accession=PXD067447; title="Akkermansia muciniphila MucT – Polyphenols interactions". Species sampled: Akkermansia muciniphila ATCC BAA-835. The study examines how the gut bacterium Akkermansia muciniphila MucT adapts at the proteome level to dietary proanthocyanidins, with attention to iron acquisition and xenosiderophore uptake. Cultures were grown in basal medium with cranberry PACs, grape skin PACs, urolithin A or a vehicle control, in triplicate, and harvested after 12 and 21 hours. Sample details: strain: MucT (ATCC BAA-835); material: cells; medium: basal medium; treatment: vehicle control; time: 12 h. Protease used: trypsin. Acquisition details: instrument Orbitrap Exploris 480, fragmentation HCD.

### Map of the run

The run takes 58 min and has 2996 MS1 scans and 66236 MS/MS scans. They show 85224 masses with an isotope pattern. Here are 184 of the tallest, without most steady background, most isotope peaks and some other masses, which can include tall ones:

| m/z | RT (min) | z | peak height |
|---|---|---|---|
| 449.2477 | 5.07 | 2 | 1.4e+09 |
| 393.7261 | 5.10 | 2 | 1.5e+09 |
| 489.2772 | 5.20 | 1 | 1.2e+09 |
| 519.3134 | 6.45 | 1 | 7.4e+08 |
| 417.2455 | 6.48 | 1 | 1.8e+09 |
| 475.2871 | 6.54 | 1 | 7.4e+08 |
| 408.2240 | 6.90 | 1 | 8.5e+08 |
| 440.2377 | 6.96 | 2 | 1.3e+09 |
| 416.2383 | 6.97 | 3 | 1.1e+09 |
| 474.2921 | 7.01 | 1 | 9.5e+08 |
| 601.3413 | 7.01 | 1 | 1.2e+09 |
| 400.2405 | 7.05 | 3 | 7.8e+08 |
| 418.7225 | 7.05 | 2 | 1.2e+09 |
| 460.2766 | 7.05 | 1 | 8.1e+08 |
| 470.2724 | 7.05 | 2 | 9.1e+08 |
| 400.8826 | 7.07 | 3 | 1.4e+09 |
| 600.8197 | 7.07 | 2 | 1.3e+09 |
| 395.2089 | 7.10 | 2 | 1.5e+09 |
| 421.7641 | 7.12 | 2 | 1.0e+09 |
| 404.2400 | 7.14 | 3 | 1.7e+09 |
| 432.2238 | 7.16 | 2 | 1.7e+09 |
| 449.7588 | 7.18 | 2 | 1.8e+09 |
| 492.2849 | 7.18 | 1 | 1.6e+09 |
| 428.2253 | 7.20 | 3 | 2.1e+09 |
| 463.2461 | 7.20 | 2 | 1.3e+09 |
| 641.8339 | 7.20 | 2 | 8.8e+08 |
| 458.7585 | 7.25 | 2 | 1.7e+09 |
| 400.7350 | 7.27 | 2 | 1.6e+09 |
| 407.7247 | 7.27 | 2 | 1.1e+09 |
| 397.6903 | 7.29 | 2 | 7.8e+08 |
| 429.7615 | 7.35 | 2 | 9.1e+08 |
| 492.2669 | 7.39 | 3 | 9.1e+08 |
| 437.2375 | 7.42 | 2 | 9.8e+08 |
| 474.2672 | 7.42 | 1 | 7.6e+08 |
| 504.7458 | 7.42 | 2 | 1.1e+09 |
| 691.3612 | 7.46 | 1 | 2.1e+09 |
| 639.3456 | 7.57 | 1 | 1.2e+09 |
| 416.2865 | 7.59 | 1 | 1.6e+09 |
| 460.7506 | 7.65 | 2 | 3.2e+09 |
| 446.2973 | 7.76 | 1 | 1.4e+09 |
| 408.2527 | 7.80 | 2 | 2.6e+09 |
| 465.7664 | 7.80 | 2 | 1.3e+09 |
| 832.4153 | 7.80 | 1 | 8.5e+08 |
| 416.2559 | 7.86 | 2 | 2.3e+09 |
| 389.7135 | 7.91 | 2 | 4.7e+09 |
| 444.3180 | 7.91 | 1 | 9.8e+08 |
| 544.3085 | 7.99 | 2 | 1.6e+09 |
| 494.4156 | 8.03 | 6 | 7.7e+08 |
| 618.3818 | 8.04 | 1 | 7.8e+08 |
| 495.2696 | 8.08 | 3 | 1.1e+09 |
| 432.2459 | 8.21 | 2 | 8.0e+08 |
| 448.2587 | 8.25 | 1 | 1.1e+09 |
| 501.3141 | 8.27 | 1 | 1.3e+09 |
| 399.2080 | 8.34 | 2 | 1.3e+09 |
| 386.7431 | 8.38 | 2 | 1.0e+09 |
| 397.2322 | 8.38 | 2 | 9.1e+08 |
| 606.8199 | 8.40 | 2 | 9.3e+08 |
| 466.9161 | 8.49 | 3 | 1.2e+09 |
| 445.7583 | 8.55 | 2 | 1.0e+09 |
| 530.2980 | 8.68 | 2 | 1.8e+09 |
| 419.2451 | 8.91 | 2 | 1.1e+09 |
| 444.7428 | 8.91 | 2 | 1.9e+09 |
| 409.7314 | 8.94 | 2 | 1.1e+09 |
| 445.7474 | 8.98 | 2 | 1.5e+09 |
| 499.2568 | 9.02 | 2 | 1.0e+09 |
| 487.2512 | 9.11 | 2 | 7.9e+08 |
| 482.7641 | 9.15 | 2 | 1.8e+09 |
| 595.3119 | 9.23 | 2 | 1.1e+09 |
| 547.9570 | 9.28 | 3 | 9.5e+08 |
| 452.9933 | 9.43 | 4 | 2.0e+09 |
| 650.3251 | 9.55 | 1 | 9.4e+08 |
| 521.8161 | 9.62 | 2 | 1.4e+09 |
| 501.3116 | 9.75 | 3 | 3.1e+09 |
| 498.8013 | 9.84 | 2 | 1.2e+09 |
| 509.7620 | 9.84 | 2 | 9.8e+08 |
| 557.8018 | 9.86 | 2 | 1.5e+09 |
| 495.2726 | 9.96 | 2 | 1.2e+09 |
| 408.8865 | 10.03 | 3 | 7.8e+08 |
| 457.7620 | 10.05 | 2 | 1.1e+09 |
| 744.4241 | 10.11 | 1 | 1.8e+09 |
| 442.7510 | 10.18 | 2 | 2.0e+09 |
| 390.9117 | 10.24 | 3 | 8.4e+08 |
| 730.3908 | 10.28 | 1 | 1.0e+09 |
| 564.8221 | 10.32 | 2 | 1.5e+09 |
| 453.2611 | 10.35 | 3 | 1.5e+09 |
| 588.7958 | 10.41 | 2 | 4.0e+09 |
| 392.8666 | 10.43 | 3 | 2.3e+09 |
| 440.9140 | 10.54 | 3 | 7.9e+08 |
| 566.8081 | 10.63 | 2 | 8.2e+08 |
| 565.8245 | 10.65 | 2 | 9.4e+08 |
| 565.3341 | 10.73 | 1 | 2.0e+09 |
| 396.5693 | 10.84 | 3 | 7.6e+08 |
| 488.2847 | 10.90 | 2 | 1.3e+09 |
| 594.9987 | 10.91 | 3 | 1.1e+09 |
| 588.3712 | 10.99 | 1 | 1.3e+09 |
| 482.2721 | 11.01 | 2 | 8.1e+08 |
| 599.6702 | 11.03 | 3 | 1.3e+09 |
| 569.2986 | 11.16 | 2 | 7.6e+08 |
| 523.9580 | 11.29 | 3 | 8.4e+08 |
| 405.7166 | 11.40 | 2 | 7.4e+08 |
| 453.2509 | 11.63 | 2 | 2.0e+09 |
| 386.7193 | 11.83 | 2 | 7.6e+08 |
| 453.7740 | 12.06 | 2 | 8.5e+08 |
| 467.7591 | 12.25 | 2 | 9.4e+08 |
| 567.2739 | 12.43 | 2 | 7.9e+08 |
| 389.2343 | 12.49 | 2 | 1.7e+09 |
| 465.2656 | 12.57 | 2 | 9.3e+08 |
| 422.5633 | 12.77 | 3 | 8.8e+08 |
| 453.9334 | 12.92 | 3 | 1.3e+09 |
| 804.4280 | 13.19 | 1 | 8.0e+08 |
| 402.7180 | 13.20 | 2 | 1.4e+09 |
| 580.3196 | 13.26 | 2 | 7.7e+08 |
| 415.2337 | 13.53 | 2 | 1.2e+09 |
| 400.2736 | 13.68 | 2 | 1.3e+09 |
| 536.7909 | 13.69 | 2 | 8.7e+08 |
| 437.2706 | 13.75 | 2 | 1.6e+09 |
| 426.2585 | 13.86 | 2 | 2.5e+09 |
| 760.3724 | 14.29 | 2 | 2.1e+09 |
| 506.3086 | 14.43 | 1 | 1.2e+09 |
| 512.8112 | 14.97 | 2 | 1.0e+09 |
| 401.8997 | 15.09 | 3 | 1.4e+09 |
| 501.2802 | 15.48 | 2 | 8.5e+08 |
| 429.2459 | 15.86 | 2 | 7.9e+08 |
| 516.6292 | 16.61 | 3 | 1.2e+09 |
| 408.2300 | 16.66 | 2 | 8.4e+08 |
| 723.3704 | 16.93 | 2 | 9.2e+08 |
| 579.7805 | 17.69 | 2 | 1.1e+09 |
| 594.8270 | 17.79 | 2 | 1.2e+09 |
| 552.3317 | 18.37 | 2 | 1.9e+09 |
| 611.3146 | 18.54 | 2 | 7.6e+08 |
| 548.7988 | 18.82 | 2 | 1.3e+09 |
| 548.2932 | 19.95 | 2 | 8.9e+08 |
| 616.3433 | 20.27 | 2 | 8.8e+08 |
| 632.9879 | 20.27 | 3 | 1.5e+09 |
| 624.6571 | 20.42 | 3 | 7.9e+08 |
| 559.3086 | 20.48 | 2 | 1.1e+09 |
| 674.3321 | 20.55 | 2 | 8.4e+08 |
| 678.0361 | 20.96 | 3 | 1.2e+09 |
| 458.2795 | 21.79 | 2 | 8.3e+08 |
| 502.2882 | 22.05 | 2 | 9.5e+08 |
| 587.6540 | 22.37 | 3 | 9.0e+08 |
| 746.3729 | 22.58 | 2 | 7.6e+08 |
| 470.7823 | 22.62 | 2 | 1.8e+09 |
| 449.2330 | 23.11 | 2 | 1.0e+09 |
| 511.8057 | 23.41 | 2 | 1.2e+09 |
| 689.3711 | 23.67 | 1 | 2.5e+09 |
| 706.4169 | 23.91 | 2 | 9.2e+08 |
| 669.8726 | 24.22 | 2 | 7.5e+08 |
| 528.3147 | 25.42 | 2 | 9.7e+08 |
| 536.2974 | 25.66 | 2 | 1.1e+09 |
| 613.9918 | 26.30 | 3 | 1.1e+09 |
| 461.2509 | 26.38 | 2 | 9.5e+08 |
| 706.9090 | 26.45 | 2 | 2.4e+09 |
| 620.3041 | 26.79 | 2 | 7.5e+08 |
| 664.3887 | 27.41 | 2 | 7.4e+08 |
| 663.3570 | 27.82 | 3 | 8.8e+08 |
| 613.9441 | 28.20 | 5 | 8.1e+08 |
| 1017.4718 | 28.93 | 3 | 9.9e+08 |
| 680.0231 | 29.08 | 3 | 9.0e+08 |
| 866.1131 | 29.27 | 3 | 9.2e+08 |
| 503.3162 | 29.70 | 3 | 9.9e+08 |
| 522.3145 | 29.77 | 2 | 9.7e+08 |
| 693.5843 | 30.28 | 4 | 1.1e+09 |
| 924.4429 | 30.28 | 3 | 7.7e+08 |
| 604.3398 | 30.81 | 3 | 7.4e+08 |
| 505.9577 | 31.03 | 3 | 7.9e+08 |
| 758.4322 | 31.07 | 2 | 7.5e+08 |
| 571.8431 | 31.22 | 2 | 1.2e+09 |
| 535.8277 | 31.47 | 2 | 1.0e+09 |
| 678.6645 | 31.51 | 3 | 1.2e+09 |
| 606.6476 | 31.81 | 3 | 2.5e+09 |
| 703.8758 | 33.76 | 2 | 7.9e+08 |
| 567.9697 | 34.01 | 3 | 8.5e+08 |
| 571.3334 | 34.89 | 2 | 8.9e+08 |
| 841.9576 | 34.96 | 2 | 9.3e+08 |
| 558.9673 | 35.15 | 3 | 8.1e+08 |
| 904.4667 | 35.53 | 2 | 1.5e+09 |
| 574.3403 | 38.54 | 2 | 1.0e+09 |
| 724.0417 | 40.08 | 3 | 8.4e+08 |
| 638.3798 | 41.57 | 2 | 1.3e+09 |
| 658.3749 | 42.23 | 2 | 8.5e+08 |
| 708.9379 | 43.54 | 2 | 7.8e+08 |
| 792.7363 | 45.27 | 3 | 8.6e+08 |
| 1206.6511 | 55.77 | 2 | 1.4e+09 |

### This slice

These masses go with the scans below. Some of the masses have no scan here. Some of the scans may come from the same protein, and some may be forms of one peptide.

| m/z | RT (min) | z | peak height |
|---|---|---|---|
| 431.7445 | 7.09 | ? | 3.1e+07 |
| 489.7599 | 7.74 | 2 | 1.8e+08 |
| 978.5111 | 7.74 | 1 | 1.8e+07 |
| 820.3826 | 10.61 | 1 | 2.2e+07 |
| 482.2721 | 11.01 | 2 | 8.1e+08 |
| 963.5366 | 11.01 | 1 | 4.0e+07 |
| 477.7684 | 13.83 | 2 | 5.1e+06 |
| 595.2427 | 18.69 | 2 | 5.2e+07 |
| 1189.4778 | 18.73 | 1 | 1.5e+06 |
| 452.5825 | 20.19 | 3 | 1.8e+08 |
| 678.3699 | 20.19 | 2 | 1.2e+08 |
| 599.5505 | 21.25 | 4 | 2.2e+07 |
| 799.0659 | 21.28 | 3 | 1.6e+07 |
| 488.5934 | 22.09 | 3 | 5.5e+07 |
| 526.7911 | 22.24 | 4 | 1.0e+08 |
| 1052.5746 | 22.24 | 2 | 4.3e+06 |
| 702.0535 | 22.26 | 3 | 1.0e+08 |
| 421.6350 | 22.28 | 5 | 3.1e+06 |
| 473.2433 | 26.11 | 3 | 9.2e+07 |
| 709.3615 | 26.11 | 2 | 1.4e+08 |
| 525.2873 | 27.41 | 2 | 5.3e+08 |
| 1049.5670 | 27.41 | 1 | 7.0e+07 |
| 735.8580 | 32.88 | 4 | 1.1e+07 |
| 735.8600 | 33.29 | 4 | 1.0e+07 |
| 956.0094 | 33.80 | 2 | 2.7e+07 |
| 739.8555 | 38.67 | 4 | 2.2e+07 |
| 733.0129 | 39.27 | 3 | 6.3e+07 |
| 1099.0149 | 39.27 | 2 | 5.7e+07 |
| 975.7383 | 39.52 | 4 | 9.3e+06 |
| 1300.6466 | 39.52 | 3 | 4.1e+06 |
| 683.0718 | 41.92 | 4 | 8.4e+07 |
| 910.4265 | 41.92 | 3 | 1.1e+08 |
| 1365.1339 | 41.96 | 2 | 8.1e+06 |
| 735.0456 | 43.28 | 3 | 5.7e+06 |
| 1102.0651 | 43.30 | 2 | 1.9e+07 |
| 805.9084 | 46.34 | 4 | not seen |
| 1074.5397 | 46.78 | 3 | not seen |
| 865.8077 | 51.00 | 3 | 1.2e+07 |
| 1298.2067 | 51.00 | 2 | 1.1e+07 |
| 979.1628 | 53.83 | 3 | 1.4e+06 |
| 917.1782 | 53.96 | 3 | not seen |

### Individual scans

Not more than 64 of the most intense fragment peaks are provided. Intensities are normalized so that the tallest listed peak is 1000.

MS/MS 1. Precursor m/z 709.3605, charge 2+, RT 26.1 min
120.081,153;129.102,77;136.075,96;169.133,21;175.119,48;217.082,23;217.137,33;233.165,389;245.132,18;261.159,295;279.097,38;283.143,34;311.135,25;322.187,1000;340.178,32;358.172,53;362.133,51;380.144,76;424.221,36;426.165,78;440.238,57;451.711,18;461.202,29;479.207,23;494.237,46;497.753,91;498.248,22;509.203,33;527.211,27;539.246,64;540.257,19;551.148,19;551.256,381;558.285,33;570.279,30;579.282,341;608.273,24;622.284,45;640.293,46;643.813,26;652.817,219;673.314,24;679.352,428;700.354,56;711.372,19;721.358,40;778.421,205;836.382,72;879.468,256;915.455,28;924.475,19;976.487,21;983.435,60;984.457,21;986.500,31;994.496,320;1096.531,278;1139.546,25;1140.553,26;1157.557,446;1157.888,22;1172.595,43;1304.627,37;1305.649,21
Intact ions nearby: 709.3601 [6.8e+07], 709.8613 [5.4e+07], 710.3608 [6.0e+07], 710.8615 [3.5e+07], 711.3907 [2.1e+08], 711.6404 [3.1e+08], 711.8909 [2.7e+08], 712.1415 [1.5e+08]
Possible peptides:
1) LFYDTVKGGDFR, probability 99%
From: succinate dehydrogenase (Amuc_0985, B2UQS9)
Ions assigned:
y1	175.119
y2	322.187
y4	494.237
y5	551.256
y6	679.352
y6²⁺	340.178
y7	778.421
y8	879.468
y8²⁺	440.238
y9	994.496
y9²⁺	497.753
y10	1157.557
y10²⁺	579.282
y11	1304.627
y11²⁺	652.817
b2	261.159
b3	424.221
b4	539.246
b5	640.293
b8	924.475
b10	1096.531
y9-H2O	976.487
y10-H2O	1139.546
y10-H2O²⁺	570.279
y11-H2O²⁺	643.813
b5-H2O	622.284
b6-H2O	721.358
b10-NH3²⁺	540.257
a2	233.165
prec-H2O²⁺	700.354
int(DT)	217.082
int(YD)	279.097
int(KGGD)	358.172
int(YDT-H2O)	362.133
int(YDT)	380.144
int(FYD)	426.165
int(FYDT)	527.211
imm F	120.081
imm Y	136.075
y10-H2O 13C	1140.553

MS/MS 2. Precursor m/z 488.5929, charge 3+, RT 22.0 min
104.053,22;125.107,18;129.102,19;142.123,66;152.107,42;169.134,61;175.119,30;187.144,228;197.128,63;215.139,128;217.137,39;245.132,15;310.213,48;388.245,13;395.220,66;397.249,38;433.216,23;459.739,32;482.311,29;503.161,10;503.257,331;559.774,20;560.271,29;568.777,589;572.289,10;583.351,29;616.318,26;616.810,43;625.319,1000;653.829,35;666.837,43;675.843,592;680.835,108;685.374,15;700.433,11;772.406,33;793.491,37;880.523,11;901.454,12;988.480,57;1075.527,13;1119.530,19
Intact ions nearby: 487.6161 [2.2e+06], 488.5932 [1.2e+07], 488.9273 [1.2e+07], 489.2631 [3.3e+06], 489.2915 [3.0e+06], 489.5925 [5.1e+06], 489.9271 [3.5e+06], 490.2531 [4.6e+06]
Possible peptides:
1) LTLMSESLRNSGR, probability 99%
From: succinate dehydrogenase (Amuc_0985, B2UQS9)
Ions assigned:
y1	175.119
y4	433.216
y7²⁺	395.220
y8²⁺	459.739
y9²⁺	503.257
y10²⁺	568.777
y11²⁺	625.319
y12²⁺	675.843
b2	215.139
y5-NH3	572.289
y6-NH3	685.374
y7-NH3	772.406
y8-NH3	901.454
y9-NH3	988.480
y10-NH3	1119.530
y10-H2O²⁺	559.774
y11-H2O²⁺	616.318
y12-H2O²⁺	666.837
b2-H2O	197.128
b3-H2O	310.213
a2	187.144
int(LM-CO)	217.137
int(LM)	245.132
imm M	104.053

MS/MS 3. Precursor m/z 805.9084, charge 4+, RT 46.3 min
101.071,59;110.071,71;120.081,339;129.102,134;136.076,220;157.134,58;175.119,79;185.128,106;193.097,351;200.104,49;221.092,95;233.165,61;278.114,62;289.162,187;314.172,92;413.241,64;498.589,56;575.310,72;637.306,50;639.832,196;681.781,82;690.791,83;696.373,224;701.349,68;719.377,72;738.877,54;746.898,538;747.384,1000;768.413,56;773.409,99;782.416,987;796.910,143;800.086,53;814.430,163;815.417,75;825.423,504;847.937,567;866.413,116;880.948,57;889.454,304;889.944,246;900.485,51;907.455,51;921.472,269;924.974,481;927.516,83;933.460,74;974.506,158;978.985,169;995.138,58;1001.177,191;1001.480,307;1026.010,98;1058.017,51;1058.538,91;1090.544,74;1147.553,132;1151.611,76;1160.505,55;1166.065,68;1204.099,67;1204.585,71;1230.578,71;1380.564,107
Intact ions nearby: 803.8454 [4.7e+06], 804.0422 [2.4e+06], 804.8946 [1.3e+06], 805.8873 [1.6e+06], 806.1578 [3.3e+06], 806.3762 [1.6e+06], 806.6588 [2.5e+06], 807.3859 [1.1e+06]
Possible peptides:
1) LAEVSSNIIDQCVAQGVPFGREYGGLLDNR, probability 99%
From: succinate dehydrogenase (Amuc_0985, B2UQS9)
Ions assigned:
y1	175.119
y2	289.162
y8	907.455
y13²⁺	747.384
y13³⁺	498.589
y14²⁺	796.910
y15²⁺	825.423
y16²⁺	889.454
y17²⁺	924.974
y18²⁺	974.506
y19²⁺	1026.010
y21²⁺	1147.553
y22²⁺	1204.099
b2	185.128
b3	314.172
b4	413.241
b7	701.349
b8	814.430
b9	927.516
y16-NH3²⁺	880.948
a2	157.134
int(YG-CO)	193.097
int(AQ)	200.104
int(YG)	221.092
int(YGG)	278.114
imm Q	101.071
imm F	120.081
imm Y	136.076

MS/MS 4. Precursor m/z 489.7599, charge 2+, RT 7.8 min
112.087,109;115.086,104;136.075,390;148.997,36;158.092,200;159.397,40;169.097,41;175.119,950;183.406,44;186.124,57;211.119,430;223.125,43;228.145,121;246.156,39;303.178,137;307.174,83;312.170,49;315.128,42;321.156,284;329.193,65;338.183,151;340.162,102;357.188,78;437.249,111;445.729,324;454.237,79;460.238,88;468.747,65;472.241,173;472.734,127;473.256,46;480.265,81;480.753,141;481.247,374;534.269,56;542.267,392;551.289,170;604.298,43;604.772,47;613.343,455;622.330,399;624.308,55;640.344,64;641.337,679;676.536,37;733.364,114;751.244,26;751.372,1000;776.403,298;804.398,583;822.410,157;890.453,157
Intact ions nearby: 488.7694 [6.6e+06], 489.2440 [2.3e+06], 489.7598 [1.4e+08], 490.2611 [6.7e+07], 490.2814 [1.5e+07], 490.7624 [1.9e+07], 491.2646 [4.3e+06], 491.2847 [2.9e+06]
Possible peptides:
1) AREANVYR, probability 99%
From: succinate dehydrogenase (Amuc_0985, B2UQS9)
Ions assigned:
y1	175.119
y2	338.183
y3	437.249
y4	551.289
y5	622.330
y6	751.372
y7²⁺	454.237
b2	228.145
b3	357.188
b5	542.267
b6	641.337
b7	804.398
y1-NH3	158.092
y2-NH3	321.156
y4-NH3	534.269
y6-H2O	733.364
y7-NH3	890.453
y7-NH3²⁺	445.729
b2-NH3	211.119
b3-NH3	340.162
b6-NH3	624.308
b6-H2O²⁺	312.170
a3	329.193
a6	613.343
a7	776.403
prec-H2O²⁺	480.753
prec-NH3²⁺	481.247
int(EAN)	315.128
imm R-NH3	112.087
imm Y	136.075

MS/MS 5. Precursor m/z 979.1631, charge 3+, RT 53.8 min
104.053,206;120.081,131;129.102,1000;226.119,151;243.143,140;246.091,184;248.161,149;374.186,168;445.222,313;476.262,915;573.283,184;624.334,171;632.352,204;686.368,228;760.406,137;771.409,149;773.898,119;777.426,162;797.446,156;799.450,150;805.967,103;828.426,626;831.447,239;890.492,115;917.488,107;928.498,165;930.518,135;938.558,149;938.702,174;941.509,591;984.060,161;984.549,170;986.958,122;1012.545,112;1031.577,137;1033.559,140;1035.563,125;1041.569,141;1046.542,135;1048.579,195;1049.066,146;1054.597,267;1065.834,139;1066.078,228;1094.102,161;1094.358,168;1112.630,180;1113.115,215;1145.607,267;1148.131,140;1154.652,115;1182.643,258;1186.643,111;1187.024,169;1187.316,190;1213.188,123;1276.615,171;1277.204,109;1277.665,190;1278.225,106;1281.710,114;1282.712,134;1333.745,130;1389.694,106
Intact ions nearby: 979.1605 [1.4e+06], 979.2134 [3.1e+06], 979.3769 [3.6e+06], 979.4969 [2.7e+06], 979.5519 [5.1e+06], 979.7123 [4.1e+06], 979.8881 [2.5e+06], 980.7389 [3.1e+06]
Possible peptides:
1) EANVYRLAEVSSNIIDQCVAQGVPFGR, probability 90%
From: succinate dehydrogenase (Amuc_0985, B2UQS9)
Ions assigned:
y4	476.262
y6	632.352
y7	760.406
y8	831.447
y9	930.518
y12	1276.615
y13	1389.694
b8	917.488
b9	1046.542
b10	1145.607
b14²⁺	773.898
imm F	120.081

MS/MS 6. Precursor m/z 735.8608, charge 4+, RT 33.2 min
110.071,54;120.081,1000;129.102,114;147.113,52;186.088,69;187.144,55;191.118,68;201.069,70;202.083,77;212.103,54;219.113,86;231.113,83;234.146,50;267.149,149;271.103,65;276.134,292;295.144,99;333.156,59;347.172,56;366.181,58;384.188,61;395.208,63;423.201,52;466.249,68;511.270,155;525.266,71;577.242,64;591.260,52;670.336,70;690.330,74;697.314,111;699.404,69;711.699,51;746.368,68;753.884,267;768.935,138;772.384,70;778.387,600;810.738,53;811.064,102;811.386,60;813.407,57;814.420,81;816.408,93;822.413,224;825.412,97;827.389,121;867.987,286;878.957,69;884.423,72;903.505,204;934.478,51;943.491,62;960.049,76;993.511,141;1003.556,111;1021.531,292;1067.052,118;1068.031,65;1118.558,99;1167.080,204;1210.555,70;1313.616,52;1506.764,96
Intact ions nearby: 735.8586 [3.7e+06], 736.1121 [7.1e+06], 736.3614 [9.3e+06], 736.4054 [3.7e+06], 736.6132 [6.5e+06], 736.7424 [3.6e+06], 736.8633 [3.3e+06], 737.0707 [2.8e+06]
Possible peptides:
1) GAFFANPCFTQIHPTC(pam)IPVKGDYQSK, probability 70%
From: succinate dehydrogenase (Amuc_0985, B2UQS9), if the peptide is right
Ions assigned:
y1	147.113
y2	234.146
y4	525.266
y6	697.314
y7	825.412
y9	1021.531
y9²⁺	511.270
y13	1506.764
y13²⁺	753.884
y14²⁺	822.413
y15²⁺	878.957
y17²⁺	993.511
y18²⁺	1067.052
y18³⁺	711.699
y19²⁺	1118.558
y20²⁺	1167.080
y20³⁺	778.387
y21³⁺	816.408
b3	276.134
b4	423.201
y1-H2O	129.102
y14-H2O²⁺	813.407
y16-NH3²⁺	934.478
b6-NH3	591.260
a4	395.208
int(AN)	186.088
int(AF-CO)	191.118
int(PC)	201.069
int(NP)	212.103
int(AF)	219.113
int(FF-CO)	267.149
int(FF)	295.144
int(FAN)	333.156
int(AFF)	366.181
int(PCFTQ)	577.242
int(PCFTQI)	690.330
imm H	110.071
imm F	120.081

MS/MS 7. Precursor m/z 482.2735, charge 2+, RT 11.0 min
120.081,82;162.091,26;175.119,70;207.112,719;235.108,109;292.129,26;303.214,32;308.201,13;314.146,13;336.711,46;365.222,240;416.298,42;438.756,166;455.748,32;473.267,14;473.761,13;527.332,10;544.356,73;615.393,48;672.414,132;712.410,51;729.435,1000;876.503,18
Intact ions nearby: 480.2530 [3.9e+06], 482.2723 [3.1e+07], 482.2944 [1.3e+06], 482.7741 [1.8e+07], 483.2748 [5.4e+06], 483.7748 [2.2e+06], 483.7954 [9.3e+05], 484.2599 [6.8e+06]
Possible peptides:
1) SFGGAQLKR, probability 99%
From: succinate dehydrogenase (Amuc_0985, B2UQS9)
Ions assigned:
y1	175.119
y2	303.214
y3	416.298
y4	544.356
y5	615.393
y5²⁺	308.201
y6	672.414
y6²⁺	336.711
y7	729.435
y7²⁺	365.222
y8	876.503
y8²⁺	438.756
b2	235.108
b3	292.129
y4-NH3	527.332
y7-NH3	712.410
a2	207.112
prec-H2O²⁺	473.267
prec-NH3²⁺	473.761
int(GGAQ)	314.146
imm F	120.081

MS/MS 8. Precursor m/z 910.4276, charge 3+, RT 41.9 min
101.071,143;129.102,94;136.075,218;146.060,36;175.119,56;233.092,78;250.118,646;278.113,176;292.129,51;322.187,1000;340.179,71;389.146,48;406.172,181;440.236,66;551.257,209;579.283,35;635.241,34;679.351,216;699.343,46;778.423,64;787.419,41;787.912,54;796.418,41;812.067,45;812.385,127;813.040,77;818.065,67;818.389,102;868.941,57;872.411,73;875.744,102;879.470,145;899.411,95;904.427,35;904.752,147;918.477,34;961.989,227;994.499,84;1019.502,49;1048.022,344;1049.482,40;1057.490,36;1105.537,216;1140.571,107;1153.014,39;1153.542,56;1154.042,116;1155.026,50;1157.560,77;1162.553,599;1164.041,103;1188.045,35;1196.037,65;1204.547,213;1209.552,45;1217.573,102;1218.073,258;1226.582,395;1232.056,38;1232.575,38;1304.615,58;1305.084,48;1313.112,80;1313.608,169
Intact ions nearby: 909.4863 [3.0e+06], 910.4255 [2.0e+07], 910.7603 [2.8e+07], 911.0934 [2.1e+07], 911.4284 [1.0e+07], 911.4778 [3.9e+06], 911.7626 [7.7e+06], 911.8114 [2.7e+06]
Relative to scan 1, the neutral mass is about 1311.55 Da heavier. The peaks in common include that scan's y6²⁺, y7, y8, y8²⁺, y9, y10, y10²⁺ and y11.
Possible peptides:
1) NYQNDGDSVYRLFYDTVKGGDFR, probability 99%
From: succinate dehydrogenase (Amuc_0985, B2UQS9)
Ions assigned:
y1	175.119
y2	322.187
y5	551.257
y6	679.351
y6²⁺	340.179
y7	778.423
y8	879.470
y8²⁺	440.236
y9	994.499
y10	1157.560
y10²⁺	579.283
y11	1304.615
y13²⁺	787.419
y14²⁺	868.941
y15²⁺	918.477
y16²⁺	961.989
y17²⁺	1019.502
y18²⁺	1048.022
y19²⁺	1105.537
y20²⁺	1162.553
y21²⁺	1226.582
y22³⁺	872.411
b2	278.113
b3	406.172
b5	635.241
b21²⁺	1204.547
y20-H2O²⁺	1153.542
y20-NH3²⁺	1154.042
y21-H2O²⁺	1217.573
y21-NH3²⁺	1218.073
b3-NH3	389.146
b21-NH3²⁺	1196.037
a2	250.118
prec-H2O³⁺	904.427
prec-NH3³⁺	904.752
int(YQ)	292.129
imm Q	101.071
imm Y	136.075

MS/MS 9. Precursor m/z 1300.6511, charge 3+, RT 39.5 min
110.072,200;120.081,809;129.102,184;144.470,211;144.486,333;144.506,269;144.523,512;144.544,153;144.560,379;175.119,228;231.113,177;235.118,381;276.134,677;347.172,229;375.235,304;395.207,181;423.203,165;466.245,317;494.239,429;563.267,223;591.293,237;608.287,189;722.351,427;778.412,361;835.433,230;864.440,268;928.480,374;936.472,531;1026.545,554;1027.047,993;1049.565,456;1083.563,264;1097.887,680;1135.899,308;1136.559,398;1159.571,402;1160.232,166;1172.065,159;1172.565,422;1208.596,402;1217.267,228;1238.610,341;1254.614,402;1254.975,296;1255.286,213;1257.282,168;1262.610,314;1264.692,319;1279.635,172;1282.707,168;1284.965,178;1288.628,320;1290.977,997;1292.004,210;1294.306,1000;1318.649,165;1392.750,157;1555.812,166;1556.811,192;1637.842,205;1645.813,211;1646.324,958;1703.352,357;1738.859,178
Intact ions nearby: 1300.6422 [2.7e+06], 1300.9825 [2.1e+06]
Possible peptides:
1) GAFFANPCFTQIHPTCIPVKGDYQSKLTLMSESLR, probability 90%
From: succinate dehydrogenase (Amuc_0985, B2UQS9)
Ions assigned:
y1	175.119
y3	375.235
y6	722.351
y7	835.433
y9	1049.565
y11	1264.692
y12	1392.750
y13	1555.812
y13²⁺	778.412
y15²⁺	864.440
y16²⁺	928.480
y18²⁺	1026.545
b3	276.134
b4	423.203
b5	494.239
b6	608.287
b30-H2O²⁺	1646.324
a4	395.207
a5	466.245
imm H	110.072
imm F	120.081
y18²⁺ 13C	1027.047
y13 13C	1556.811

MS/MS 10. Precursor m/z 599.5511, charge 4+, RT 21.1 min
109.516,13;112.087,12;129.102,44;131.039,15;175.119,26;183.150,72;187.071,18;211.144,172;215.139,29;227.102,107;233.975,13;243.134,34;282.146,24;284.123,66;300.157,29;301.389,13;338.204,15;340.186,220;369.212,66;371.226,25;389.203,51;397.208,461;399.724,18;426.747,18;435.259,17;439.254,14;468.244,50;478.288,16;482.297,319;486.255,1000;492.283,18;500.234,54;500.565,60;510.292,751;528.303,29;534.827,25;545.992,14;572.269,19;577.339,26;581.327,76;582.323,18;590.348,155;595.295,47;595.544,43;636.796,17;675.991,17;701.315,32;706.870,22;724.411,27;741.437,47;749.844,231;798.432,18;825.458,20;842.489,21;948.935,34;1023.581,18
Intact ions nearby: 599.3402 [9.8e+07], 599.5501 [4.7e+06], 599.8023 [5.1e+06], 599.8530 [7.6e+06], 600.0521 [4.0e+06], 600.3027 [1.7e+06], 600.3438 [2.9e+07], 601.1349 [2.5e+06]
Possible peptides:
1) KEIKPSDVPEEERDYYLER, probability 90%
From: succinate dehydrogenase (Amuc_0985, B2UQS9)
Ions assigned:
y1	175.119
y8²⁺	572.269
y9²⁺	636.796
y10²⁺	701.315
y11²⁺	749.844
y11³⁺	500.234
y15²⁺	948.935
b3	371.226
b7	798.432
b7²⁺	399.724
y4-NH3²⁺	282.146
b4-NH3	482.297
prec-NH3⁴⁺	595.295
imm R-NH3	112.087
y11³⁺ 13C	500.565
prec-NH3⁴⁺ 13C	595.544

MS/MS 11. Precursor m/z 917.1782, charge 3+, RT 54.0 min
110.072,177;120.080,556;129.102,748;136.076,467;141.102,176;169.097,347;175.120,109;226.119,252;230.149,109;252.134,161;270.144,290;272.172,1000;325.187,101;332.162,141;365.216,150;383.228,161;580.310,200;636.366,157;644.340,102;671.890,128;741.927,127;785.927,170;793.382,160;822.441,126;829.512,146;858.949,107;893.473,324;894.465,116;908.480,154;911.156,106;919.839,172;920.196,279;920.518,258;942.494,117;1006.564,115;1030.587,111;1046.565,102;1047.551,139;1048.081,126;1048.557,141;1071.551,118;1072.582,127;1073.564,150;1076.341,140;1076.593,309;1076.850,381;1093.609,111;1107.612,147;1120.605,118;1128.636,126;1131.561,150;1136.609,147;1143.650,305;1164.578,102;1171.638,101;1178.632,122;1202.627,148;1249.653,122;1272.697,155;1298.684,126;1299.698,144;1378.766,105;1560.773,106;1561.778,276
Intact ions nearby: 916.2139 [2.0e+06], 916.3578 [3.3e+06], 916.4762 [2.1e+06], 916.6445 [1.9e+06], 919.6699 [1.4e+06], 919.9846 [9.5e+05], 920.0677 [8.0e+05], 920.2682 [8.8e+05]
Possible peptides: no reliable match

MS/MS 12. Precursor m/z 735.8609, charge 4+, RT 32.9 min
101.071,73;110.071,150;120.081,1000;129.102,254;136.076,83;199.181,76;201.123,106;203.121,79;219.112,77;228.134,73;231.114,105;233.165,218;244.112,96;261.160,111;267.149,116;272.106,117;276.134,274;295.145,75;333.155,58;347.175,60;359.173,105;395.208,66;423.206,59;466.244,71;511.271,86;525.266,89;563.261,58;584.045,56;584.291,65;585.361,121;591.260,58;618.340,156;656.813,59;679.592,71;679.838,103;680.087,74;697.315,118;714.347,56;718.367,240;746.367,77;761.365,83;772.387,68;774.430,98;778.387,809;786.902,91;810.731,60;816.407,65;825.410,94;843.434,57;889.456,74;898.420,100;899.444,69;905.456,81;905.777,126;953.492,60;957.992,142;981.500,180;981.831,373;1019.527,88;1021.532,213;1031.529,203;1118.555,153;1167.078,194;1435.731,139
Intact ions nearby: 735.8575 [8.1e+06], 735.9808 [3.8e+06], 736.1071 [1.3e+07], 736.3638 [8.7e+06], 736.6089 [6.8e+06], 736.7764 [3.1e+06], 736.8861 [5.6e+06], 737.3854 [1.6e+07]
Possible peptides:
1) GAFFANPC(pam)FTQIHPTCIPVKGDYQSK, probability 90%
From: succinate dehydrogenase (Amuc_0985, B2UQS9)
Ions assigned:
y4	525.266
y6	697.315
y7	825.410
y9	1021.532
y9²⁺	511.271
y13	1435.731
y13²⁺	718.367
y14²⁺	786.902
y15²⁺	843.434
y17²⁺	957.992
y18²⁺	1031.529
y19²⁺	1118.555
y20²⁺	1167.078
y20³⁺	778.387
y21³⁺	816.407
b3	276.134
b4	423.206
y1-H2O	129.102
b6-NH3	591.260
a2	101.071
a4	395.208
int(AF)	219.112
int(PC(pam)-CO)	244.112
int(FF-CO)	267.149
int(PC(pam))	272.106
int(FF)	295.145
int(FAN)	333.155
int(PC(pam)FTQI)	761.365
imm H	110.071
imm F	120.081
imm Y	136.076

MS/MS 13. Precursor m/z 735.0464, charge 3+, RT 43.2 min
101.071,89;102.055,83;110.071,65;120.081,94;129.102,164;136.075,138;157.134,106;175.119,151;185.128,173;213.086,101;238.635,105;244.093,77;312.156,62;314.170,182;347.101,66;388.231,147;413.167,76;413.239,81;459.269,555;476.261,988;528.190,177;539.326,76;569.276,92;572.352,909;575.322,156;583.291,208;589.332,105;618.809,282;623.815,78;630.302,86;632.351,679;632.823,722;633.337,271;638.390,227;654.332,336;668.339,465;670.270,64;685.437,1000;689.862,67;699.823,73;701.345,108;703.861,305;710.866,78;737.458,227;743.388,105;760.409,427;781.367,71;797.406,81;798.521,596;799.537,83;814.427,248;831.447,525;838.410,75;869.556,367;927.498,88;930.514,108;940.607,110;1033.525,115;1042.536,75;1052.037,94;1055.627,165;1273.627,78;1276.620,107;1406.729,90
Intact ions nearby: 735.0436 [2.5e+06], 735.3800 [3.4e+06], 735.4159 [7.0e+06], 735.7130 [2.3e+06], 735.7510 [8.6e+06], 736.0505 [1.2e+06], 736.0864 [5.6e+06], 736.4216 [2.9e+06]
Against scan 5, the neutral mass is about 732.35 Da lighter. The peaks in common include that scan's y4, y6, y7, y8, y9 and y12.
Possible peptides:
1) LAEVSSNIIDQCVAQGVPFGR, probability 99%
From: succinate dehydrogenase (Amuc_0985, B2UQS9)
Ions assigned:
y1	175.119
y4	476.261
y4²⁺	238.635
y6	632.351
y7	760.409
y8	831.447
y9	930.514
y10	1033.525
y12	1276.620
b2	185.128
b3	314.170
b4	413.239
b7	701.345
b8	814.427
b10	1042.536
y7-NH3	743.388
b8-NH3	797.406
a2	157.134
int(DQC)	347.101
imm Q	101.071
imm E	102.055
imm F	120.081
Probably mixed in: VPDVKVVPDAEDAALLLANVR (3+), giving b3 312.156, y3 388.231, y4 459.269, y5 572.352, b6 638.390, y6 685.437, b7 737.458, y7 798.521, y8 869.556

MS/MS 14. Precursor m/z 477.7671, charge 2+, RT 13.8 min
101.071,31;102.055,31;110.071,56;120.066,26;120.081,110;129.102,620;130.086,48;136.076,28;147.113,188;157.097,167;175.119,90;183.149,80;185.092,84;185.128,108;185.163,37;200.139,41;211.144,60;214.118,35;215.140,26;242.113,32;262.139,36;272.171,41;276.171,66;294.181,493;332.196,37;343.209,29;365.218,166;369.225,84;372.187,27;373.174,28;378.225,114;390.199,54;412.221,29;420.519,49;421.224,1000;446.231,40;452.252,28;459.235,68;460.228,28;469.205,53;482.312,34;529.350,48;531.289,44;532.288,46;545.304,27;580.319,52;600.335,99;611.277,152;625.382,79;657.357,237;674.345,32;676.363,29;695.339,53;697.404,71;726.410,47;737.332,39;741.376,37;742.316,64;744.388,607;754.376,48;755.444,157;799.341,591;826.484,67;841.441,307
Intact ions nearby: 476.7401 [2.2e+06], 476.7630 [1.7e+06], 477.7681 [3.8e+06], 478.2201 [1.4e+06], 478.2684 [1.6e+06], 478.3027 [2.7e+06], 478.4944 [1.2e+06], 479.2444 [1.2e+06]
Possible peptides:
1) IPSGPIQDK, probability 99%
From: succinate dehydrogenase (Amuc_0985, B2UQS9)
Ions assigned:
y1	147.113
y2	262.139
y3	390.199
y5	600.335
y6	657.357
y7	744.388
y8	841.441
y8²⁺	421.224
b2	211.144
b5	452.252
y1-H2O	129.102
y1-NH3	130.086
y3-H2O	372.187
y3-NH3	373.174
y8-H2O²⁺	412.221
b7-NH3	676.363
a2	183.149
int(PSG)	242.113
imm Q	101.071

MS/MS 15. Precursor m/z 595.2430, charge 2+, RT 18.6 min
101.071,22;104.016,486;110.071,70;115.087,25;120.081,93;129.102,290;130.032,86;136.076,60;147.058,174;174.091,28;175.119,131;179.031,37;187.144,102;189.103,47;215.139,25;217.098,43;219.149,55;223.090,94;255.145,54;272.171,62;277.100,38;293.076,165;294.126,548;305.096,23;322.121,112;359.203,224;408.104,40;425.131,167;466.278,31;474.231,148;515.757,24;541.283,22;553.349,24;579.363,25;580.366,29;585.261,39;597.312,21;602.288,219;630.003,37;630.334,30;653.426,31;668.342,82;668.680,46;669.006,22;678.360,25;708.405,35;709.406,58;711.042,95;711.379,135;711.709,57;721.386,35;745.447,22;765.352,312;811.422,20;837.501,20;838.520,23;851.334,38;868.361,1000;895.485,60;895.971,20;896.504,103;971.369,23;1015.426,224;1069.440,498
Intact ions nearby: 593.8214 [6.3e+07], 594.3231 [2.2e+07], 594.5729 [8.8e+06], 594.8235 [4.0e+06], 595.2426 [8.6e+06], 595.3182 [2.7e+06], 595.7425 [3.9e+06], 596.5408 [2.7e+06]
Possible peptides:
1) C(pam)FCYQDSPR, probability 90%
From: succinate dehydrogenase (Amuc_0985, B2UQS9)
Ions assigned:
y1	175.119
y2	272.171
y3	359.203
y4	474.231
y5	602.288
y6	765.352
y7	868.361
y8	1015.426
b2	322.121
b3	425.131
y2-NH3	255.145
y5-NH3	585.261
y7-NH3	851.334
a1	147.058
a2	294.126
imm Q	101.071
imm F	120.081
imm Y	136.076

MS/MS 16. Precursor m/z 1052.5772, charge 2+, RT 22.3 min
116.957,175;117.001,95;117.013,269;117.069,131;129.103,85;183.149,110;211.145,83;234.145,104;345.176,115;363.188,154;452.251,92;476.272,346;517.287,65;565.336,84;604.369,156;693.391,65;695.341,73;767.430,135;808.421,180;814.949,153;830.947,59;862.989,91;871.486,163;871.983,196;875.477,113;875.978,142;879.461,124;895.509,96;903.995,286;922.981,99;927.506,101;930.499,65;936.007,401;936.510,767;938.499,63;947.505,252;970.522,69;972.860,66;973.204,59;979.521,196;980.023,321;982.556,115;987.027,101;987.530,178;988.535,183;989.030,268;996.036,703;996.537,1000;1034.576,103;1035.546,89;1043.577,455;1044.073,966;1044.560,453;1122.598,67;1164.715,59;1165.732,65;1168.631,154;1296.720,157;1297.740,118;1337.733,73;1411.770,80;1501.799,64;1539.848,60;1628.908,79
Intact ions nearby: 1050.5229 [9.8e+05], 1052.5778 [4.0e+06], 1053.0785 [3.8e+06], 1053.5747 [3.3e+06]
Against scan 14, the neutral mass is about 1149.62 Da heavier. The peaks in common include that scan's b2 and b5. Moved by the same mass, divided by the ion's charge: that scan's y1 to 1296.720 (y10 here), y2 to 1411.770 (y11 here), y8²⁺ to 996.036 (y17²⁺ here).
Possible peptides:
1) IPSGPIQDKWSKYKLESK, probability 99%
From: succinate dehydrogenase (Amuc_0985, B2UQS9)
Ions assigned:
y2	234.145
y3	363.188
y4	476.272
y5	604.369
y6	767.430
y8	982.556
y9	1168.631
y10	1296.720
y11	1411.770
y14²⁺	875.477
y15²⁺	903.995
y16²⁺	947.505
y17²⁺	996.036
b2	211.145
b5	452.251
b6	565.336
b7	693.391
b8	808.421
b9	936.510
b10	1122.598
b12	1337.733
b14²⁺	814.949
b15²⁺	871.486
b16²⁺	936.007
b17²⁺	979.521
y1-H2O	129.103
y3-H2O	345.176
y16-H2O²⁺	938.499
y17-H2O²⁺	987.027
y17-NH3²⁺	987.530
b16-NH3²⁺	927.506
b17-H2O²⁺	970.522
a2	183.149
prec-H2O²⁺	1043.577
prec-NH3²⁺	1044.073
b15²⁺ 13C	871.983
y14²⁺ 13C	875.978
b17²⁺ 13C	980.023
y17²⁺ 13C	996.537

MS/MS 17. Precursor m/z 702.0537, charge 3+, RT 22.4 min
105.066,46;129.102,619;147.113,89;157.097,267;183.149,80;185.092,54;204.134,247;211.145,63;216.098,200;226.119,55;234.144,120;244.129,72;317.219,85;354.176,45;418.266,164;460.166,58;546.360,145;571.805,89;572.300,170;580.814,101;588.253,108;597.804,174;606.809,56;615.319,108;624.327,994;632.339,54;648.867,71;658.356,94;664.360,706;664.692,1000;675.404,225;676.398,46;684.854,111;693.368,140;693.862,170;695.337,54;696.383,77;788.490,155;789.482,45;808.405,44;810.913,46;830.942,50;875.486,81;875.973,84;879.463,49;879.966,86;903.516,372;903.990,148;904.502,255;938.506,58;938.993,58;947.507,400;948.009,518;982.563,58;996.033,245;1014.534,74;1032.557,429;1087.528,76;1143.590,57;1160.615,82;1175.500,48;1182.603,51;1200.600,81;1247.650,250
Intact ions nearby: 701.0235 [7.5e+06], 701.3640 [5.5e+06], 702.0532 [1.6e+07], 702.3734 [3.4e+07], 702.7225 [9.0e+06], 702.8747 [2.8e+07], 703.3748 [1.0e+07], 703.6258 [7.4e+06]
The same neutral mass as scan 16, in a different charge state and at about the same time. The peaks in common include that scan's b2, b8, y2, y8, y14²⁺, y15²⁺, y16²⁺ and y17²⁺.
Possible peptides:
1) IPSGPIQDKWSKYKLESK, probability 90%
From: succinate dehydrogenase (Amuc_0985, B2UQS9)
Ions assigned:
y1	147.113
y2	234.144
y8	982.563
y10²⁺	648.867
y14²⁺	875.486
y15²⁺	903.990
y16²⁺	947.507
y17²⁺	996.033
y17³⁺	664.360
b2	211.145
b8	808.405
y1-H2O	129.102
y16-H2O²⁺	938.506
y16-NH3²⁺	938.993
a2	183.149
prec-NH3³⁺	696.383
y17³⁺ 13C	664.692
y16²⁺ 13C	948.009
Probably mixed in: GVSQEDIEKTLGK (2+), giving b2 157.097, y2 204.134, b3 244.129, y3 317.219, y4 418.266, y5 546.360, y6 675.404, y7 788.490, y8 903.516, y9 1032.557, b10 1087.528, y10 1160.615, y11 1247.650

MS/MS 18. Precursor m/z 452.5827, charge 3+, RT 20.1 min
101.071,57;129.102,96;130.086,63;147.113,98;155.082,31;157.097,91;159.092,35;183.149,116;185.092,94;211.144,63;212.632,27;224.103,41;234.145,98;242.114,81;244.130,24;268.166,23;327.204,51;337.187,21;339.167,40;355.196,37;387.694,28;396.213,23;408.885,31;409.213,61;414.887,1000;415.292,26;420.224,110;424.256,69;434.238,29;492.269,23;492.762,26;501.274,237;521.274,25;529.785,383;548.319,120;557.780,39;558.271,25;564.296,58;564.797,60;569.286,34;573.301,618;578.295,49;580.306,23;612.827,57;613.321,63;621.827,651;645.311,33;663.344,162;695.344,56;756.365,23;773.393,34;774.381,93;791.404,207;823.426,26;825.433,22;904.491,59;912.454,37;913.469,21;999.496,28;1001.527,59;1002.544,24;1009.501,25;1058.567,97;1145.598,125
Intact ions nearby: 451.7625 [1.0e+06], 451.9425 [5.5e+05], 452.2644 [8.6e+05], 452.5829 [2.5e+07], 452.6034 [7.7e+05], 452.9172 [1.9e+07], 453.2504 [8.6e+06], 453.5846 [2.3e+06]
Relative to scan 14, this peptide measures about 401.21 Da heavier. Shared peaks include scan 14's b2 and y1. Moved by the same mass, divided by the ion's charge: that scan's y2 to 663.344 (y5 here), y3 to 791.404 (y6 here), y6 to 1058.567 (y9 here), y7 to 1145.598 (y10 here), y8²⁺ to 621.827 (y11²⁺ here).
Possible peptides:
1) IPSGPIQDKWSK, probability 99%
From: succinate dehydrogenase (Amuc_0985, B2UQS9)
Ions assigned:
y1	147.113
y2	234.145
y3	420.224
y4	548.319
y5	663.344
y6	791.404
y7	904.491
y8²⁺	501.274
y9	1058.567
y9²⁺	529.785
y10	1145.598
y10²⁺	573.301
y11²⁺	621.827
y11³⁺	414.887
b2	211.144
b4	355.196
y1-H2O	129.102
y1-NH3	130.086
y6-H2O	773.393
y6-NH3	774.381
y6-NH3²⁺	387.694
y8-H2O²⁺	492.269
y8-NH3²⁺	492.762
y9-NH3²⁺	521.274
y10-H2O²⁺	564.296
y11-H2O²⁺	612.827
y11-NH3²⁺	613.321
b4-H2O	337.187
b5-H2O	434.238
a2	183.149
a4	327.204
int(GP)	155.082
int(PS-CO)	157.097
int(PS)	185.092
int(PSG-H2O)	224.103
int(PSG)	242.114
int(DK)	244.130
int(GPI)	268.166
int(PSGP)	339.167
int(PSGPIQ)	580.306
imm Q	101.071
imm W	159.092
y10-H2O²⁺ 13C	564.797

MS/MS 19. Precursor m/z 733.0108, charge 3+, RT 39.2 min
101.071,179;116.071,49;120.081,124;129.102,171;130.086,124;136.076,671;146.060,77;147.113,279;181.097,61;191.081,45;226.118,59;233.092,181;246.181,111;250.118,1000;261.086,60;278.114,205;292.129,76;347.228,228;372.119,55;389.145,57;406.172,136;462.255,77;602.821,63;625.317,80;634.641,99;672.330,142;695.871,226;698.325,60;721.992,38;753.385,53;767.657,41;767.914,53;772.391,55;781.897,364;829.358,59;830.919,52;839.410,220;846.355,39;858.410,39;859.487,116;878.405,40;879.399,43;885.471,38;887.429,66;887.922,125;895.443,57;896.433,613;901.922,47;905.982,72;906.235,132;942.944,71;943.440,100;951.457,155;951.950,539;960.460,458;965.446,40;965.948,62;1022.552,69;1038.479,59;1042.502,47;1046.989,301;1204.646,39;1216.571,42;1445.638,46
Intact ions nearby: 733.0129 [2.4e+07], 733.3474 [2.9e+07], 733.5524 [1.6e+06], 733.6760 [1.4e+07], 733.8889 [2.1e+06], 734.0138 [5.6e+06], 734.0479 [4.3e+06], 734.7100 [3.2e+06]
Against scan 8, the neutral mass is about 532.25 Da lighter. Shared peaks include that scan's b2 and b3. Shifted by that mass, divided by the ion's charge: that scan's y8 to 347.228 (y3 here), y9 to 462.255 (y4 here), y10 to 625.317 (y5 here), y14²⁺ to 602.821 (y9²⁺ here), y16²⁺ to 695.871 (y11²⁺ here).
Possible peptides:
1) NYQNDGDSVYRLFYDTVK, probability 99%
From: succinate dehydrogenase (Amuc_0985, B2UQS9)
Ions assigned:
y1	147.113
y2	246.181
y3	347.228
y4	462.255
y5	625.317
y6	772.391
y7	885.471
y9	1204.646
y9²⁺	602.821
y11²⁺	695.871
y12²⁺	753.385
y13²⁺	781.897
y14²⁺	839.410
y15²⁺	896.433
y16²⁺	960.460
b2	278.114
b3	406.172
y1-H2O	129.102
y1-NH3	130.086
y15-H2O²⁺	887.429
y15-NH3²⁺	887.922
y16-H2O²⁺	951.457
y16-NH3²⁺	951.950
b2-NH3	261.086
b3-NH3	389.145
a2	250.118
int(YQ)	292.129
imm Q	101.071
imm F	120.081
imm Y	136.076

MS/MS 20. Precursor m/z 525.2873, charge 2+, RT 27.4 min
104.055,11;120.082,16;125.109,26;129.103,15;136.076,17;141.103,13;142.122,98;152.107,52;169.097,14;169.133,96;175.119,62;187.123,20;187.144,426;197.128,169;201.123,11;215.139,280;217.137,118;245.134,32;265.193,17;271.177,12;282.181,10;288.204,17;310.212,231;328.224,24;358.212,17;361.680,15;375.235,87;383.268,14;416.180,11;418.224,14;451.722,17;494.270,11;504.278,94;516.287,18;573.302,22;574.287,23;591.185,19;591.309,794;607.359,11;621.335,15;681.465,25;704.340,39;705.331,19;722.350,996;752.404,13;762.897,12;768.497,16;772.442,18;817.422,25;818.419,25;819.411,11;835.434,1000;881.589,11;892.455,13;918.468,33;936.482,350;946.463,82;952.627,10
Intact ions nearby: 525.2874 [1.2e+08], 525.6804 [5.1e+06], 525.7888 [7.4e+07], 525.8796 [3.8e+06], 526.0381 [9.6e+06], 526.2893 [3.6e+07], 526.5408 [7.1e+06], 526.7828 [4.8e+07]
Compared with scan 2, this peptide measures about 414.20 Da lighter. The peaks in common include scan 2's b2 and y1. Shifted by that mass, divided by the ion's charge: scan 2's y10²⁺ to 361.680 (y6²⁺ here), y11²⁺ to 418.224 (y7²⁺ here).
Possible peptides:
1) LTLMSESLR, probability 99%
From: succinate dehydrogenase (Amuc_0985, B2UQS9)
Ions assigned:
y1	175.119
y2	288.204
y3	375.235
y4	504.278
y5	591.309
y6	722.350
y6²⁺	361.680
y7	835.434
y7²⁺	418.224
y8	936.482
b2	215.139
b3	328.224
y2-NH3	271.177
y3-NH3	358.212
y5-H2O	573.302
y5-NH3	574.287
y6-H2O	704.340
y7-H2O	817.422
y8-H2O	918.468
b2-H2O	197.128
b3-H2O	310.212
a2	187.144
prec-H2O²⁺	516.287
int(SL)	201.123
int(LM-CO)	217.137
int(LM)	245.134
y7-H2O 13C	818.419

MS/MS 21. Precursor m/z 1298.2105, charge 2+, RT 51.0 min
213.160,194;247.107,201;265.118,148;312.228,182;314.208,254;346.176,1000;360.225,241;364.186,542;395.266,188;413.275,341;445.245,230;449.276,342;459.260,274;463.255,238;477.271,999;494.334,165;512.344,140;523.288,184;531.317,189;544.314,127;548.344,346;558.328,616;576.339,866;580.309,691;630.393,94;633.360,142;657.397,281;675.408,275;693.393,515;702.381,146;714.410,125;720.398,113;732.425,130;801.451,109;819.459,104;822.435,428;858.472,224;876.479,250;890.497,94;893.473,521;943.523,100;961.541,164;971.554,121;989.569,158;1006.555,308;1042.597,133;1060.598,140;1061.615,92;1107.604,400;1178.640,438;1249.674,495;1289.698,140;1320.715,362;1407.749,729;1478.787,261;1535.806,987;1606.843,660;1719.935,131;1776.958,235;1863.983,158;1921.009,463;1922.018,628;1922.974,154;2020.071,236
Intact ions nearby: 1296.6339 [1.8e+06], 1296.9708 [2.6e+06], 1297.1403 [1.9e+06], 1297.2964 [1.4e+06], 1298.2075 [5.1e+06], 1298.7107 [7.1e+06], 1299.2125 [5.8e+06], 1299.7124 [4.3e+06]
Possible peptides:
1) YTVLVVGSGLAGASAAATLAELGYNVK, probability 99%
From: succinate dehydrogenase (Amuc_0985, B2UQS9)
Ions assigned:
y3	360.225
y4	523.288
y5	580.309
y6	693.393
y7	822.435
y8	893.473
y9	1006.555
y10	1107.604
y11	1178.640
y12	1249.674
y13	1320.715
y14	1407.749
y15	1478.787
y16	1535.806
y17	1606.843
y18	1719.935
y19	1776.958
y20	1863.983
y21	1921.009
y22	2020.071
b2	265.118
b3	364.186
b4	477.271
b5	576.339
b6	675.408
b7	732.425
b8	819.459
b9	876.479
b10	989.569
b11	1060.598
b2-H2O	247.107
b3-H2O	346.176
b4-H2O	459.260
b5-H2O	558.328
b6-H2O	657.397
b8-H2O	801.451
b9-H2O	858.472
b10-H2O	971.554
b11-H2O	1042.597
a4	449.276
a5	548.344
prec-NH3²⁺	1289.698
int(VL)	213.160
int(VLV)	312.228
int(TVL)	314.208
int(TVLV)	413.275
y21 13C	1922.018

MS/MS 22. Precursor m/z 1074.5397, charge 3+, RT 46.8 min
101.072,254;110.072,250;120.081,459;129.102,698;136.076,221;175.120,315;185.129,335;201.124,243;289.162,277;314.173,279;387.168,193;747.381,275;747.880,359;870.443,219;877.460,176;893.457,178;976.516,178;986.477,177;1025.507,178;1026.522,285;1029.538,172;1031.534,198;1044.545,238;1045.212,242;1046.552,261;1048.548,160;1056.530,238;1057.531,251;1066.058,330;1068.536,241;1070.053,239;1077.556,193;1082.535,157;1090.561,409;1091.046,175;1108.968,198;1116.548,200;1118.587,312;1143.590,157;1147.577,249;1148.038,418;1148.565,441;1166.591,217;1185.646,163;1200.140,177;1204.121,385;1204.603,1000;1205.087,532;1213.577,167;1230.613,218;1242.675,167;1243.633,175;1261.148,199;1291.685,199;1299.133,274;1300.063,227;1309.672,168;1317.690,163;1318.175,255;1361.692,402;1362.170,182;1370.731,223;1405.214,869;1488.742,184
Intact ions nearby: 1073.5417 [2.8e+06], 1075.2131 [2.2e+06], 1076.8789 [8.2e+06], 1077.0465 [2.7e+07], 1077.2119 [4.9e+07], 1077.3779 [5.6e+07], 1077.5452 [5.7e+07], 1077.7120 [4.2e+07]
Possible peptides:
1) LAEVSSNIIDQCVAQ(deam)GVPFGREYGGLLDNR, probability 35%
2) LAEVSSNIIDQ(deam)CVAQGVPFGREYGGLLDNR, probability 15%
3) LAEVSSNIIDQCVAQGVPFGREYGGLLDN(deam)R, probability 10%
From: succinate dehydrogenase (Amuc_0985, B2UQS9), if the peptide is right
Ions assigned, taking the likeliest candidate:
y1	175.120
y2	289.162
y13²⁺	747.381
y19²⁺	1026.522
y21²⁺	1148.038
y22²⁺	1204.603
y23²⁺	1261.148
y24²⁺	1318.175
y25²⁺	1361.692
y26²⁺	1405.214
b2	185.129
b3	314.173
y3-NH3	387.168
b10-NH3	1025.507
b23-H2O²⁺	1230.613
prec-H2O³⁺	1068.536
imm Q	101.072
imm F	120.081
imm Y	136.076
y13²⁺ 13C	747.880

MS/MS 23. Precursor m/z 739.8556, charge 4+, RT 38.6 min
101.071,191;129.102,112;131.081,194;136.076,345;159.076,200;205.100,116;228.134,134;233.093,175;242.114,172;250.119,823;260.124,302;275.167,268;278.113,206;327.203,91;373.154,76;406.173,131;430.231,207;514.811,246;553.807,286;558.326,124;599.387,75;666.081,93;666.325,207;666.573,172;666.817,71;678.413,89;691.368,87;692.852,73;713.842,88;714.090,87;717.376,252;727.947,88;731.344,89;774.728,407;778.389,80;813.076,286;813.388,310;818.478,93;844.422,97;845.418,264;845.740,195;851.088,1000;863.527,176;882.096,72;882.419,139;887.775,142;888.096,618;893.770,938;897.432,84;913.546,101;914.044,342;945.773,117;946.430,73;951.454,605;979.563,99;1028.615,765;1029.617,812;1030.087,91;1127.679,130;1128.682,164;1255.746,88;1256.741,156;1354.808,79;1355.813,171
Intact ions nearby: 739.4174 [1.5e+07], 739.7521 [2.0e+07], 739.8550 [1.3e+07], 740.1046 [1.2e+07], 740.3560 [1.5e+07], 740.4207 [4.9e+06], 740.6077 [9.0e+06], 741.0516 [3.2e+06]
Against scan 8, this peptide measures about 227.13 Da heavier. Shared peaks include that scan's b2 and b3. Moved by the same mass, divided by the ion's charge: scan 8's y5 to 778.389 (y7 here), y8²⁺ to 553.807 (y10²⁺ here), y10²⁺ to 692.852 (y12²⁺ here).
Possible peptides:
1) NYQNDGDSVYRLFYDTVKGGDFRAR, probability 90%
From: succinate dehydrogenase (Amuc_0985, B2UQS9)
Ions assigned:
y4²⁺	275.167
y7	778.389
y10²⁺	553.807
y12²⁺	692.852
y18³⁺	717.376
y20³⁺	774.728
y21³⁺	813.076
y22³⁺	851.088
y23³⁺	893.770
b2	278.113
b3	406.173
a2	250.119
imm Q	101.071
imm Y	136.076
Probably mixed in: SATMTTGLVVQVPLFIKPGEK (3+), giving b2 159.076, b3 260.124, y4 430.231, y5 558.326, y7 818.478, y9 1028.615, y10 1127.679, y11 1255.746, y12 1354.808

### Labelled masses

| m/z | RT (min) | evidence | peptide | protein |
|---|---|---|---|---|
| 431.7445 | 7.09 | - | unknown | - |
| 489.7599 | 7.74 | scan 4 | AREANVYR | succinate dehydrogenase (B2UQS9) |
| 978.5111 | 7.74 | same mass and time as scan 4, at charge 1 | AREANVYR | succinate dehydrogenase (B2UQS9) |
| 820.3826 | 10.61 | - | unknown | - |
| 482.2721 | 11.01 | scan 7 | SFGGAQLKR | succinate dehydrogenase (B2UQS9) |
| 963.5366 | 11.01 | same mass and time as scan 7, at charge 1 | SFGGAQLKR | succinate dehydrogenase (B2UQS9) |
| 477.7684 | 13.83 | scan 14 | IPSGPIQDK | succinate dehydrogenase (B2UQS9) |
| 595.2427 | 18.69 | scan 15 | C(pam)FCYQDSPR | succinate dehydrogenase (B2UQS9) |
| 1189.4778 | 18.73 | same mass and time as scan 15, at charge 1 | C(pam)FCYQDSPR | succinate dehydrogenase (B2UQS9) |
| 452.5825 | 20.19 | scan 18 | IPSGPIQDKWSK | succinate dehydrogenase (B2UQS9) |
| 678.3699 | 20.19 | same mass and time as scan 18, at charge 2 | IPSGPIQDKWSK | succinate dehydrogenase (B2UQS9) |
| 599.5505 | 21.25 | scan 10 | KEIKPSDVPEEERDYYLER | succinate dehydrogenase (B2UQS9) |
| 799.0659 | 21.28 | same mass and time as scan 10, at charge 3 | KEIKPSDVPEEERDYYLER | succinate dehydrogenase (B2UQS9) |
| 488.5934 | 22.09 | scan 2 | LTLMSESLRNSGR | succinate dehydrogenase (B2UQS9) |
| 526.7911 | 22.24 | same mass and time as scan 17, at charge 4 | IPSGPIQDKWSKYKLESK | succinate dehydrogenase (B2UQS9) |
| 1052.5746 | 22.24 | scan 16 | IPSGPIQDKWSKYKLESK | succinate dehydrogenase (B2UQS9) |
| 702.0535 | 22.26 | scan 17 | IPSGPIQDKWSKYKLESK | succinate dehydrogenase (B2UQS9) |
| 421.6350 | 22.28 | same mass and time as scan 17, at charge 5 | IPSGPIQDKWSKYKLESK | succinate dehydrogenase (B2UQS9) |
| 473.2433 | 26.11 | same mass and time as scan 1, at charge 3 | LFYDTVKGGDFR | succinate dehydrogenase (B2UQS9) |
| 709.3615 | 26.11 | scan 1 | LFYDTVKGGDFR | succinate dehydrogenase (B2UQS9) |
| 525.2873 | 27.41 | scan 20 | LTLMSESLR | succinate dehydrogenase (B2UQS9) |
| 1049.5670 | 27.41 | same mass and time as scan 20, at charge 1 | LTLMSESLR | succinate dehydrogenase (B2UQS9) |
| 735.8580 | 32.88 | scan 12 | GAFFANPC(pam)FTQIHPTCIPVKGDYQSK | succinate dehydrogenase (B2UQS9) |
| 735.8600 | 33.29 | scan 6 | GAFFANPCFTQIHPTC(pam)IPVKGDYQSK (uncertain) | succinate dehydrogenase (B2UQS9), if the peptide is right |
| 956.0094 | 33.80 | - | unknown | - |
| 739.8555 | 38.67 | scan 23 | NYQNDGDSVYRLFYDTVKGGDFRAR | succinate dehydrogenase (B2UQS9) |
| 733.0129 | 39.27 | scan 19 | NYQNDGDSVYRLFYDTVK | succinate dehydrogenase (B2UQS9) |
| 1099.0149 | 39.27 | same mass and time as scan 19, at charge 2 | NYQNDGDSVYRLFYDTVK | succinate dehydrogenase (B2UQS9) |
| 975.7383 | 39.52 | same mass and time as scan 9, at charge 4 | GAFFANPCFTQIHPTCIPVKGDYQSKLTLMSESLR | succinate dehydrogenase (B2UQS9) |
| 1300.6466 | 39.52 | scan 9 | GAFFANPCFTQIHPTCIPVKGDYQSKLTLMSESLR | succinate dehydrogenase (B2UQS9) |
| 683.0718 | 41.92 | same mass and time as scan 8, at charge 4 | NYQNDGDSVYRLFYDTVKGGDFR | succinate dehydrogenase (B2UQS9) |
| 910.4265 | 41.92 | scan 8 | NYQNDGDSVYRLFYDTVKGGDFR | succinate dehydrogenase (B2UQS9) |
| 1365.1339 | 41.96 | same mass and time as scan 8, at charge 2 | NYQNDGDSVYRLFYDTVKGGDFR | succinate dehydrogenase (B2UQS9) |
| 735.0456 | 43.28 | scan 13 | LAEVSSNIIDQCVAQGVPFGR | succinate dehydrogenase (B2UQS9) |
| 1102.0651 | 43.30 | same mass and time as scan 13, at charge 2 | LAEVSSNIIDQCVAQGVPFGR | succinate dehydrogenase (B2UQS9) |
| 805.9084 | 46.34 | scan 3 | LAEVSSNIIDQCVAQGVPFGREYGGLLDNR | succinate dehydrogenase (B2UQS9) |
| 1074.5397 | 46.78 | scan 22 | LAEVSSNIIDQCVAQ(deam)GVPFGREYGGLLDNR (only a guess) | succinate dehydrogenase (B2UQS9), if the peptide is right |
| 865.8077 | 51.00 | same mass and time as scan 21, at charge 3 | YTVLVVGSGLAGASAAATLAELGYNVK | succinate dehydrogenase (B2UQS9) |
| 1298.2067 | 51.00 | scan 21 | YTVLVVGSGLAGASAAATLAELGYNVK | succinate dehydrogenase (B2UQS9) |
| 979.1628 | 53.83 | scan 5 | EANVYRLAEVSSNIIDQCVAQGVPFGR | succinate dehydrogenase (B2UQS9) |
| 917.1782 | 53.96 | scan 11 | unknown | - |

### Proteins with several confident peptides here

- Scans 1, 2, 3, 4, 5, 7, 8, 9, 10, 12, 13, 14, 15, 16, 17, 18, 19, 20, 21 and 23: 19 peptides of succinate dehydrogenase (Amuc_0985, B2UQS9). These scans cover residues 15-32, 42-77, 93-162, 262-300 and 316-334 of its 652 residues. Scans 6 and 22 may belong here too.